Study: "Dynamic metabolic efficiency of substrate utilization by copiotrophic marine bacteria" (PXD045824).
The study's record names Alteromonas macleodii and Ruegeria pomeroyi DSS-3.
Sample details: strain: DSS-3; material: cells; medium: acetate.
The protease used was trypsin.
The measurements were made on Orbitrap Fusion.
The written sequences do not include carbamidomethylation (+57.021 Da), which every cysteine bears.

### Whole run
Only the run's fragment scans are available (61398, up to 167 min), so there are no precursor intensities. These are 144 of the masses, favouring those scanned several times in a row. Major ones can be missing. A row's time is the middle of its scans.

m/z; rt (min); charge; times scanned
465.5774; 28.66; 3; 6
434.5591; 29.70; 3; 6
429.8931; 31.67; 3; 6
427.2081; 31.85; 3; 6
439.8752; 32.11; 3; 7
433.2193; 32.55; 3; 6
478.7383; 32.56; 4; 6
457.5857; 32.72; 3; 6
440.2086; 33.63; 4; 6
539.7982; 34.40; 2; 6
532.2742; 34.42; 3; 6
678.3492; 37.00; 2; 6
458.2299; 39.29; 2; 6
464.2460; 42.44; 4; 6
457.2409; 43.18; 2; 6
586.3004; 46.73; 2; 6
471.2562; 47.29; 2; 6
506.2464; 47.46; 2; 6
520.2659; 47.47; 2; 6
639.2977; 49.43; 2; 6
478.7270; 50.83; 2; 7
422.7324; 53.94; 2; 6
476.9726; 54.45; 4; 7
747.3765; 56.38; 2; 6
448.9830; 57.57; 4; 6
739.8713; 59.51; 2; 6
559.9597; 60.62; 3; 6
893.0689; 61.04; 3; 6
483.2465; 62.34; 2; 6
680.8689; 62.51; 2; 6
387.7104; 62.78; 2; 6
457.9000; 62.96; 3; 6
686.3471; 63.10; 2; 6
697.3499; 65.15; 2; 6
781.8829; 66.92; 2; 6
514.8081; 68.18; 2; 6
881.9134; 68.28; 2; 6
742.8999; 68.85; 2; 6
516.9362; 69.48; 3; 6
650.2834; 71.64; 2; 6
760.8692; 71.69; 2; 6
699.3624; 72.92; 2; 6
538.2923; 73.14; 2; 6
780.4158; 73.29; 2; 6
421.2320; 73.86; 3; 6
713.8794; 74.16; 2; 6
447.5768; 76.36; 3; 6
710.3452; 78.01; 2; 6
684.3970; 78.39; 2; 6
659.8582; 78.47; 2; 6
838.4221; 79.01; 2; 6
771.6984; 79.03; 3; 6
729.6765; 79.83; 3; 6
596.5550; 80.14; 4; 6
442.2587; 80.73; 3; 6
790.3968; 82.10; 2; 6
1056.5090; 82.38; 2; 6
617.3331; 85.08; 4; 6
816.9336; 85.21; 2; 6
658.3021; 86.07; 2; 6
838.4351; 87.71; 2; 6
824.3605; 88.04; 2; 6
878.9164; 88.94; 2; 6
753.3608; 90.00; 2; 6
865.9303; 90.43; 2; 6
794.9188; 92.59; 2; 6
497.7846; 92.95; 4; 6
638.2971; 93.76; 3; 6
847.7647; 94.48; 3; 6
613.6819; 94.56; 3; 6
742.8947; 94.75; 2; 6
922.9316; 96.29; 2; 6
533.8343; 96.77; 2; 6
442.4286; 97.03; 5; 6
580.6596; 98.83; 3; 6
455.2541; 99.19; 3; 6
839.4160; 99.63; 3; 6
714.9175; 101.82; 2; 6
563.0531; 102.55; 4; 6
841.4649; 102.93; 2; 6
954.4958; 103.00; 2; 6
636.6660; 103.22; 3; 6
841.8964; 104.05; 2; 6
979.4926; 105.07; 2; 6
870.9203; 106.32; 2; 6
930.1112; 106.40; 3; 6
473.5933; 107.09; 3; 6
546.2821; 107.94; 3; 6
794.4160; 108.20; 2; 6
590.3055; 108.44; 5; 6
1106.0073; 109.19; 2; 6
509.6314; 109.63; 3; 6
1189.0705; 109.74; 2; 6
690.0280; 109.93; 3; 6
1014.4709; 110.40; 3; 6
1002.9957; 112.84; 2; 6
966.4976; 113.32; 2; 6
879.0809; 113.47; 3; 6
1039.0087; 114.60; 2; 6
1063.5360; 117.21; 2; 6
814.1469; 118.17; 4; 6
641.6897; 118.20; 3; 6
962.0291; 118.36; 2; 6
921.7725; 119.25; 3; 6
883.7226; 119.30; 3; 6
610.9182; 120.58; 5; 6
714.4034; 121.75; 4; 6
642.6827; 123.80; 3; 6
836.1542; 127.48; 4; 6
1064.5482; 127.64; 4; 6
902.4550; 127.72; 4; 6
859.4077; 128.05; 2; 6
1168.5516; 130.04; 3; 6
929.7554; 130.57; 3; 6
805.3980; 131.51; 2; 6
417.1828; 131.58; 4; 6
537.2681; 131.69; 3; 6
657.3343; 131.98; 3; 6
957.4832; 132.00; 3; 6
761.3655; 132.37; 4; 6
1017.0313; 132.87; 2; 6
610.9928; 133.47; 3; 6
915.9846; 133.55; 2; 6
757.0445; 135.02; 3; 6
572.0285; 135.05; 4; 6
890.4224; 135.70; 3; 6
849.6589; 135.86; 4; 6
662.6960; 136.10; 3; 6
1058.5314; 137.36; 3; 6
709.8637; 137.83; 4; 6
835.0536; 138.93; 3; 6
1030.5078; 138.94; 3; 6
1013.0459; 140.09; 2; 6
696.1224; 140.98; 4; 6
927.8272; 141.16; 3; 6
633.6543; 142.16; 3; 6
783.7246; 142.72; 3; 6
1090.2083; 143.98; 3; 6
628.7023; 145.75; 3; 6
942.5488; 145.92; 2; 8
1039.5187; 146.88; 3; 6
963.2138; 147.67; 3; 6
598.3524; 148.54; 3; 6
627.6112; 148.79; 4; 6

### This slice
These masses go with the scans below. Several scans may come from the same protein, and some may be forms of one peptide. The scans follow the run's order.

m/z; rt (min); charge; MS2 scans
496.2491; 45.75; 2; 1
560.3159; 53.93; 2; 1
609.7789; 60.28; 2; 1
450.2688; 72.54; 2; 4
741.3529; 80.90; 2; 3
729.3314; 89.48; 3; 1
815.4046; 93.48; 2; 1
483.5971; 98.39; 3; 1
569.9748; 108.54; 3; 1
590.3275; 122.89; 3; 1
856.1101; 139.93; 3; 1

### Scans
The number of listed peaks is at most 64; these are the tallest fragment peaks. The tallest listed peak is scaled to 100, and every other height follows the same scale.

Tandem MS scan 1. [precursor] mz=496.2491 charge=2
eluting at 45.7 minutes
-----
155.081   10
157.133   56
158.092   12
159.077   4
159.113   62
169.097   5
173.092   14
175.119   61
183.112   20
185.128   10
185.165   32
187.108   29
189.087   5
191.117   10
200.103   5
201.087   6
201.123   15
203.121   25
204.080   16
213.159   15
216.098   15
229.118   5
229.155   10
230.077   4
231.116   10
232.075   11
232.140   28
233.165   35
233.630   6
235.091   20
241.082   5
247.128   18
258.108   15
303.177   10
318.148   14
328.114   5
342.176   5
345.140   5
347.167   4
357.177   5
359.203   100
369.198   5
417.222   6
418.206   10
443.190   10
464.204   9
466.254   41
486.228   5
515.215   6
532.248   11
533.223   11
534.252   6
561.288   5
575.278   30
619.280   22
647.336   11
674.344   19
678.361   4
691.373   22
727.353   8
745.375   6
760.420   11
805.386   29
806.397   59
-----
Call: SVMVTDPSR, probability 99%
Protein: Sulfoacetaldehyde acetyltransferase (SPOA0309, Q5LKS2)
Peak identities:
359.203	y3
159.113	a2
175.119	y1
575.278	y5
805.386	y7
187.108	b2
674.344	y6
318.148	b3
158.092	y1-NH3
342.176	y3-NH3
169.097	b2-H2O

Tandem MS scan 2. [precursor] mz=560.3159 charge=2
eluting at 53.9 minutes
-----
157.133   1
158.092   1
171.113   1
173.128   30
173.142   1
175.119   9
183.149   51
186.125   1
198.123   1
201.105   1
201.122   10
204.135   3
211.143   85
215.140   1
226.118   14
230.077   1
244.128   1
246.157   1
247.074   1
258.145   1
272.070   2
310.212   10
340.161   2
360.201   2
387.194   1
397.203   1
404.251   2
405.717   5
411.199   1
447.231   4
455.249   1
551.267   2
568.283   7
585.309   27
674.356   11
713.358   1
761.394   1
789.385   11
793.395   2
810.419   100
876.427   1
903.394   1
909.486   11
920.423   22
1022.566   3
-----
Call: PLVPQPQNAR, probability 99%
Protein: Uncharacterized protein (SPOA0395, Q5LKI6)
Peak identities:
810.419	y7
211.143	b2
183.149	a2
585.309	y5
226.118	int(PQ)
909.486	y8
310.212	b3
175.119	y1
568.283	y5-NH3
405.717	y7^2+
1022.566	y9
793.395	y7-NH3
340.161	int(PQN)
360.201	y3
397.203	y7-NH3^2+
158.092	y1-NH3
411.199	int(PQNA)
198.123	int(PQ-CO)
455.249	y8^2+
713.358	y6
246.157	y2
Apparently also in the isolation window: TVMDINGTNR, charge 2, m/z 560.77; its peaks: b2 201.122, y4 447.231, y6 674.356, y7 789.385, y8 920.423

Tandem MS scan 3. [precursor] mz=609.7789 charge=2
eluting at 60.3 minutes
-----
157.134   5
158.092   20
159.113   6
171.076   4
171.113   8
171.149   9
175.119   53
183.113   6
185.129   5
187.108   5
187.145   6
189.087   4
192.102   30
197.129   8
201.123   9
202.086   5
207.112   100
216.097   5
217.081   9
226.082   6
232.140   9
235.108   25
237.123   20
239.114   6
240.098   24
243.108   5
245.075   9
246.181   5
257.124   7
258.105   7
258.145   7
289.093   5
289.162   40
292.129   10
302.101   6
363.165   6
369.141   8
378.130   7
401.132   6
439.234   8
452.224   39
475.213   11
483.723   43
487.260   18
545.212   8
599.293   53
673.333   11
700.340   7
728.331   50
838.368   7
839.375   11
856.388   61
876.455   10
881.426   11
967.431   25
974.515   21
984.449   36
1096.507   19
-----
Call: AYQQEFYGGR, probability 99%
Protein: Sulfoacetaldehyde acetyltransferase (SPOA0309, Q5LKS2)
Peak identities:
207.112	a2
856.388	y7
175.119	y1
599.293	y5
728.331	y6
483.723	y8-H2O^2+
289.162	y3
452.224	y4
984.449	y8
235.108	b2
967.431	y8-NH3
158.092	y1-NH3
839.375	y7-NH3
292.129	int(YQ)
232.140	y2
257.124	int(QQ)
363.165	b3

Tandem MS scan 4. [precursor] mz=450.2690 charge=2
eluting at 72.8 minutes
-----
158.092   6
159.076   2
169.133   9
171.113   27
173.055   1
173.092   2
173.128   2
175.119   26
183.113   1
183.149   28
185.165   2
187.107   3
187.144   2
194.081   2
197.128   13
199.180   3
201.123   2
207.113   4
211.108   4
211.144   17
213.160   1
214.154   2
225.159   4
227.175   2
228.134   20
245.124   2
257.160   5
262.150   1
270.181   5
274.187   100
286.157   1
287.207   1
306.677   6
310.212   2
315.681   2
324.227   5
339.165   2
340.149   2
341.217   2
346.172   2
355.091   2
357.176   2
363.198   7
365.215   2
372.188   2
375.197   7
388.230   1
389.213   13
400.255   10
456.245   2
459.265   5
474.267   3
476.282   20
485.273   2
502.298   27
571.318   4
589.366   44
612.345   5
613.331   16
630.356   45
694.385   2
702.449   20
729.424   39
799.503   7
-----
Call: GIVQIDVR, probability 99%
Protein: TRAP dicarboxylate transporter, DctP subunit, putative (SPO1465, Q5LTE9)
Peak identities:
274.187	y2
630.356	y5
729.424	y6
502.298	y4
171.113	b2
175.119	y1
228.134	int(VQ)
613.331	y5-NH3
389.213	y3
306.677	y5-H2O^2+
158.092	y1-NH3
612.345	y5-H2O
270.181	b3
257.160	y2-NH3
185.165	int(IV-CO)
372.188	y3-NH3
485.273	y4-NH3
365.215	y6^2+
456.245	int(VQID)
357.176	int(QID)
315.681	y5^2+
341.217	int(IVQ)
213.160	int(IV)
Apparently also in the isolation window: VPIILTSR, charge 2, m/z 449.79; its peaks: b2 197.128, y2 262.150, b3 310.212, y3 363.198, y4 476.282, y5 589.366, y6 702.449, y7 799.503

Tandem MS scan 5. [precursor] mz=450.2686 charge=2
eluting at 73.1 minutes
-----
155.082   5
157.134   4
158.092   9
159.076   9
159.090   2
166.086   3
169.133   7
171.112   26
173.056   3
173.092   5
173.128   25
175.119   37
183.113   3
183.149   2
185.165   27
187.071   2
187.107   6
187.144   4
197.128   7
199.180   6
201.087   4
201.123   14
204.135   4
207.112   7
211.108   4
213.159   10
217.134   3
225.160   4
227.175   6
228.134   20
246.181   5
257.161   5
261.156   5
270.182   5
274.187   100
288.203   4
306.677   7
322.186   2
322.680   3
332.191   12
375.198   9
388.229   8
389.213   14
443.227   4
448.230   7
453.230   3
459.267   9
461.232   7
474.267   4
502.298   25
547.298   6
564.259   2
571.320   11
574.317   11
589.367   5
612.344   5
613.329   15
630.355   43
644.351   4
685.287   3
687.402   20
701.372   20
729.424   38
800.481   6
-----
The same precursor as scan 4 and at about the same time. The peaks in common include that scan's b2, b3, y1, y2, y3, y4, y5 and y6.
Call: GIVQIDVR, probability 99%
Protein: TRAP dicarboxylate transporter, DctP subunit, putative (SPO1465, Q5LTE9)
Peak identities:
274.187	y2
630.355	y5
729.424	y6
175.119	y1
185.165	int(IV-CO)
171.112	b2
502.298	y4
228.134	int(VQ)
613.329	y5-NH3
389.213	y3
213.159	int(IV)
158.092	y1-NH3
306.677	y5-H2O^2+
612.344	y5-H2O
257.161	y2-NH3
270.182	b3
Apparently also in the isolation window: SLGPVWSR, charge 2, m/z 451.25; its peaks: b2 201.123, y3 448.230, y4 547.298, y5 644.351, y6 701.372

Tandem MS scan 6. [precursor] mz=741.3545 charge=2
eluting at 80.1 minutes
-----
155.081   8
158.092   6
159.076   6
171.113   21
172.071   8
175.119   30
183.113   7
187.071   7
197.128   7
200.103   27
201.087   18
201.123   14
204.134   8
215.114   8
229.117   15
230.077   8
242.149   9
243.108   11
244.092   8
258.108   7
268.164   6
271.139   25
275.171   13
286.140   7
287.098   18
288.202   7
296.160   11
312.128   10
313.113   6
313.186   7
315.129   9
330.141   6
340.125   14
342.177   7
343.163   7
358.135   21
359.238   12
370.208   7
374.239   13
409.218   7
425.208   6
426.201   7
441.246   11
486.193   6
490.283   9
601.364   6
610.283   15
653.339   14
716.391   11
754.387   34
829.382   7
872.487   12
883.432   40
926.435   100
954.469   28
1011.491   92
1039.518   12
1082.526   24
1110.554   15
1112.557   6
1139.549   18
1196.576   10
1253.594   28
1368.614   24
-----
Call: IDGGGAGAETYMALR, probability 99%
Protein: TRAP dicarboxylate transporter, DctP subunit, putative (SPO1465, Q5LTE9)
Peak identities:
1011.491	y9
883.432	y7
754.387	y6
175.119	y1
1253.594	y13
954.469	y8
200.103	int(AGA)
1368.614	y14
1082.526	y10
1139.549	y11
201.087	int(AE)
287.098	int(DGGG)
229.117	b2
653.339	y5
201.123	a2
359.238	y3
243.108	int(GGGA)
1196.576	y12
490.283	y4
230.077	int(DGG)
172.071	int(GGG)
343.163	b4
829.382	b10
258.108	int(GAE)
286.140	b3
288.202	y2
158.092	y1-NH3

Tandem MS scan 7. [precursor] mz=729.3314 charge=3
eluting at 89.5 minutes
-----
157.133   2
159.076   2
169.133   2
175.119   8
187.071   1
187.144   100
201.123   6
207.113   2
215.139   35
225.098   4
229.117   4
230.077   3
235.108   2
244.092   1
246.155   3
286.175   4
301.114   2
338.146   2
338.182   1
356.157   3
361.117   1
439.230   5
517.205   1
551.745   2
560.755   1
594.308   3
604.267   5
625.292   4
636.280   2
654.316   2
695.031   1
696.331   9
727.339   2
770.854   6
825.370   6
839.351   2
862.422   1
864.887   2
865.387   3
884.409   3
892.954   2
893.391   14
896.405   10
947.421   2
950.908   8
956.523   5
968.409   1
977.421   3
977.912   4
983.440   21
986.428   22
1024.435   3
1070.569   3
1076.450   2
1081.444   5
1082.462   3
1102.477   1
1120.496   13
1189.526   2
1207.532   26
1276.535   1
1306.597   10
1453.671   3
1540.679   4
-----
Call: TLADGGMSFVSHSAEAGETYR, probability 99%
Protein: TRAP dicarboxylate transporter, DctP subunit, putative (SPO1465, Q5LTE9)
Peak identities:
187.144	a2
215.139	b2
1207.532	y11
986.428	y19^2+
983.440	y9
893.391	y17^2+
1120.496	y10
1306.597	y12
896.405	y8
696.331	y6
175.119	y1
950.908	y18^2+
770.854	y14^2+
825.370	y7
604.267	y11^2+
439.230	y3
625.292	y5
286.175	b3
1540.679	y14
977.912	y19-NH3^2+
225.098	int(SH)
865.387	b18-H2O^2+
977.421	y19-H2O^2+
1453.671	y13
230.077	int(DGG)
235.108	int(SF)
727.339	y13^2+
301.114	int(ADGG)
551.745	y10-H2O^2+
159.076	int(SA)
864.887	y16^2+
207.113	int(SF-CO)
1189.526	y11-H2O
560.755	y10^2+
244.092	int(ADG)
187.071	int(AD)
1102.477	y10-H2O
361.117	int(DGGM)
338.182	y2

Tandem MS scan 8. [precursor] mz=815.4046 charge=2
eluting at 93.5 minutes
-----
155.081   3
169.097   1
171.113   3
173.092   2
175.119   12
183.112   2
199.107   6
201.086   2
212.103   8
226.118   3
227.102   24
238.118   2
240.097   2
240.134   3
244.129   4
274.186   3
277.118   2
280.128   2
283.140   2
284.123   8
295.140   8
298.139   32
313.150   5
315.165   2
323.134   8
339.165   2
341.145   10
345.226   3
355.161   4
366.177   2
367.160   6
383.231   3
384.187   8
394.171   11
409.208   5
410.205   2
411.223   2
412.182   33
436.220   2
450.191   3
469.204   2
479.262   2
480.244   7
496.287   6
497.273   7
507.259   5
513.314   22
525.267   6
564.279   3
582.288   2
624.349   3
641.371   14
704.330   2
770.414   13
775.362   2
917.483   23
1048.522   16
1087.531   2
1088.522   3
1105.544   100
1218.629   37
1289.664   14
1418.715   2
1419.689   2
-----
Call: GGPEAIGMFEQPAAVR, probability 99%
Protein: TRAP dicarboxylate transporter, DctP subunit, putative (SPO1465, Q5LTE9)
Peak identities:
1105.544	y10
1218.629	y11
412.182	b5
298.139	int(PEA)
227.102	int(PE)
917.483	y8
513.314	y5
1048.522	y9
1289.664	y12
641.371	y6
770.414	y7
175.119	y1
394.171	b5-H2O
341.145	b4
384.187	a5
323.134	b4-H2O
284.123	int(GPE)
212.103	b3
497.273	a6
525.267	b6
199.107	int(PE-CO)
496.287	y5-NH3
507.259	b6-H2O
313.150	a4
355.161	int(EQP)
274.186	y2
345.226	y3
155.081	int(GP)
171.113	int(IG)
240.134	int(PAA)
226.118	int(QP)
624.349	y6-NH3
1088.522	y10-NH3
564.279	b7-H2O
1418.715	y13
411.223	int(PEAI)
201.086	int(EA)
277.118	int(FE)
582.288	b7
173.092	int(EA-CO)
1087.531	y10-H2O
280.128	int(PEA-H2O)
169.097	int(PA)

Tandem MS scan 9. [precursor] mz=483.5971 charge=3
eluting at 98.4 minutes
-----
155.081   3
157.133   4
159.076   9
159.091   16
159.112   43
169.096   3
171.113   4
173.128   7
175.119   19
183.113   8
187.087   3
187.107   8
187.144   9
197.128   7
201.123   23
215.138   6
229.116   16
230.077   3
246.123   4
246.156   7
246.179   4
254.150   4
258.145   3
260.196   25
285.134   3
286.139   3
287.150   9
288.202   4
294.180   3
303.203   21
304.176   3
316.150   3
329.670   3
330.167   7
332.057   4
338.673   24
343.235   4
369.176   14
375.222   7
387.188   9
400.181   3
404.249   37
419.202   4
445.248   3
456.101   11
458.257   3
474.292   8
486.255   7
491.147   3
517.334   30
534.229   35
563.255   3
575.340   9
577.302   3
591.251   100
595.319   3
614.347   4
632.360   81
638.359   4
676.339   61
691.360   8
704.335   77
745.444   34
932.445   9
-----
Call: FRDDGILDLTGVK, probability 99%
Protein: TRAP dicarboxylate transporter, DctP subunit, putative (SPO1465, Q5LTE9)
Peak identities:
591.251	b5
632.360	y6
704.335	b6
676.339	a6
404.249	y4
534.229	b4
745.444	y7
517.334	y5
201.123	int(LD-CO)
303.203	y3
229.116	int(LD)
932.445	b8
387.188	int(DLTG)
287.150	b2-NH3
159.076	int(TG)
187.144	int(LT-CO)
330.167	int(DLT)
197.128	int(LT-H2O)
215.138	int(LT)
614.347	y6-H2O
171.113	int(GI)
246.179	y2
419.202	b3
286.139	int(DGI)
563.255	a5
258.145	int(TGV)
304.176	b2

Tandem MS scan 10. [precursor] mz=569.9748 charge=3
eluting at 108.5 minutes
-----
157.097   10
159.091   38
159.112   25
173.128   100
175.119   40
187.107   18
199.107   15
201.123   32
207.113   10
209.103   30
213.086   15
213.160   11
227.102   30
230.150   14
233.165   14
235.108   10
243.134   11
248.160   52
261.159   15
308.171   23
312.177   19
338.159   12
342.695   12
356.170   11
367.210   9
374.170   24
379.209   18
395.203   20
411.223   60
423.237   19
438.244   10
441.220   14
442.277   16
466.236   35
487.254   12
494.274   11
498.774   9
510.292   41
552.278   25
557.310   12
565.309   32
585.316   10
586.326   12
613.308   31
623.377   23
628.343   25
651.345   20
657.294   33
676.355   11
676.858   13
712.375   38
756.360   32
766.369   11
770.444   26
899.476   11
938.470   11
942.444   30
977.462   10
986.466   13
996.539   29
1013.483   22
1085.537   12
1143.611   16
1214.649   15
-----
Call: VSAVHAFPEFLVYTK, probability 99%
Protein: TRAP dicarboxylate transporter, DctP subunit, putative (SPO1465, Q5LTE9)
Peak identities:
411.223	y3
248.160	y2
510.292	y4
712.375	b7
565.309	b6
996.539	y8
770.444	y6
159.112	a2
374.170	int(FPE)
308.171	int(AVH)
623.377	y5
395.203	int(SAVH)
379.209	int(AVHA)
187.107	b2
1143.611	y9
1214.649	y10
230.150	a3
676.858	y11^2+ 13C
487.254	int(PEFL)
586.326	int(PEFLV)
1085.537	b10
494.274	b5
899.476	y7
356.170	int(HAF)
676.355	y11^2+
938.470	b9
498.774	y8^2+
Apparently also in the isolation window: SLFSSTAAWVTDEHR, charge 3, m/z 569.61; its peaks: y1 175.119, b2 201.123, y2 312.177, y3 441.220, y5 657.294, y6 756.360, y7 942.444, y8 1013.483

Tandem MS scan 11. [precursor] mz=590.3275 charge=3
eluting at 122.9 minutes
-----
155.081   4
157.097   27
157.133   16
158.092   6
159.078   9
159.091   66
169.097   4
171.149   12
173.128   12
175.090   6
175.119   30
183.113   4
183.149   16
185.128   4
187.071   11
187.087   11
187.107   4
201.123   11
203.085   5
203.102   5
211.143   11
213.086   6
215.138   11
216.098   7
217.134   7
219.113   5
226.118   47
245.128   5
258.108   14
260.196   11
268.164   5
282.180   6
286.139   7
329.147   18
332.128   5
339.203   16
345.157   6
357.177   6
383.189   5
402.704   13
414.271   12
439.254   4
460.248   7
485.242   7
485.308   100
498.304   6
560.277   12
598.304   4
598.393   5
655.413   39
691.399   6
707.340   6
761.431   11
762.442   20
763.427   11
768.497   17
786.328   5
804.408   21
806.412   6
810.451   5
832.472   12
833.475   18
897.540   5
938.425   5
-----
Call: GVVDAAAWTEIGIPQLK isolated at M+1, probability 90%
Protein: TRAP dicarboxylate transporter, DctP subunit, putative (SPO1465, Q5LTE9)
Peak identities:
485.308	y4
159.091	immonium W
655.413	y6
157.097	b2
329.147	int(DAAA)
768.497	y7
339.203	int(IPQ)
258.108	int(DAA)
260.196	y2
286.139	int(VDA)
357.177	int(VDAA)
598.393	y5
897.540	y8
268.164	int(GIP)

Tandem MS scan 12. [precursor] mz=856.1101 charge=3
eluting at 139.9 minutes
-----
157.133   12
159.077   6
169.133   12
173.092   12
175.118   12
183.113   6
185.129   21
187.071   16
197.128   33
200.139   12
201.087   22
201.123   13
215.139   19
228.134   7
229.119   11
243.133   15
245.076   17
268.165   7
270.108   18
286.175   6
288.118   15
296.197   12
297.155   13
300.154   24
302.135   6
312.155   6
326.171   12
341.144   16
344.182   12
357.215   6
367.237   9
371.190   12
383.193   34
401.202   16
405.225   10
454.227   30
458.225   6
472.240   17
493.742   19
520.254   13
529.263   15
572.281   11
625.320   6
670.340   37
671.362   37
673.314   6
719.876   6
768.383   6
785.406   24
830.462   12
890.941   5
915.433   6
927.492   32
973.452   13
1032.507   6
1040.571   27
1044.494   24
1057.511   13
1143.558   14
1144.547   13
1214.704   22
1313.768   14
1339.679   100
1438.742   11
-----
Call: DALTALAETLEVPVVASTGHADVMR, probability 99%
Protein: Sulfoacetaldehyde acetyltransferase (SPOA0309, Q5LKS2)
Peak identities:
1339.679	y13
670.340	y13^2+
383.193	b4-H2O
197.128	int(VP)
454.227	b5-H2O
785.406	b8
1044.494	y10
300.154	b3
201.087	int(AE)
185.129	int(AL)
215.139	int(LT)
472.240	b5
187.071	b2
401.202	b4
243.133	int(LE)
1143.558	y11
201.123	int(EV-CO)
520.254	y4
973.452	y9
175.118	y1
344.182	int(ETL)
173.092	int(TA)
326.171	int(EVP)
169.133	int(VP-CO)
157.133	int(AL-CO)
296.197	int(VPV)
229.119	int(EV)
572.281	y11^2+
1438.742	y14
405.225	y3
268.165	int(ALT-H2O)
286.175	int(ALT)
159.077	a2
302.135	int(AET)
357.215	int(ALTA)
719.876	y14^2+
Apparently also in the isolation window: QVTDTGAIEAALDEIIAANPAQVEK, charge 3, m/z 856.44; its peaks: b2 228.134, b7 673.314, y9 927.492, y10 1040.571, b11 1057.511

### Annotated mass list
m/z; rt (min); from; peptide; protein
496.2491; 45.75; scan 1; SVMVTDPSR; Sulfoacetaldehyde acetyltransferase (Q5LKS2)
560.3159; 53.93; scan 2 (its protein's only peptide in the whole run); PLVPQPQNAR; Uncharacterized protein (Q5LKI6) (rests on one peptide)
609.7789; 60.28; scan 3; AYQQEFYGGR; Sulfoacetaldehyde acetyltransferase (Q5LKS2)
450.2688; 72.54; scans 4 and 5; GIVQIDVR; TRAP dicarboxylate transporter, DctP subunit, putative (Q5LTE9)
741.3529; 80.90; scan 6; IDGGGAGAETYMALR; TRAP dicarboxylate transporter, DctP subunit, putative (Q5LTE9)
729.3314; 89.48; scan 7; TLADGGMSFVSHSAEAGETYR; TRAP dicarboxylate transporter, DctP subunit, putative (Q5LTE9)
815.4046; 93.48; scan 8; GGPEAIGMFEQPAAVR; TRAP dicarboxylate transporter, DctP subunit, putative (Q5LTE9)
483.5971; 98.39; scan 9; FRDDGILDLTGVK; TRAP dicarboxylate transporter, DctP subunit, putative (Q5LTE9)
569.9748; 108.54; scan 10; VSAVHAFPEFLVYTK; TRAP dicarboxylate transporter, DctP subunit, putative (Q5LTE9)
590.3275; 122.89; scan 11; GVVDAAAWTEIGIPQLK isolated at M+1; TRAP dicarboxylate transporter, DctP subunit, putative (Q5LTE9)
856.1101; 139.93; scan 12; DALTALAETLEVPVVASTGHADVMR; Sulfoacetaldehyde acetyltransferase (Q5LKS2)

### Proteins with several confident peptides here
- Scans 1, 3 and 12: 3 peptides of Sulfoacetaldehyde acetyltransferase (SPOA0309, Q5LKS2). These scans cover residues 130-138, 220-244 and 477-486 of its 559 residues.
- Scans 4, 5, 6, 7, 8, 9, 10 and 11: 7 peptides of TRAP dicarboxylate transporter, DctP subunit, putative (SPO1465, Q5LTE9). These scans cover residues 35-49, 64-87, 162-174, 207-223, 286-306 and 321-335 of its 342 residues.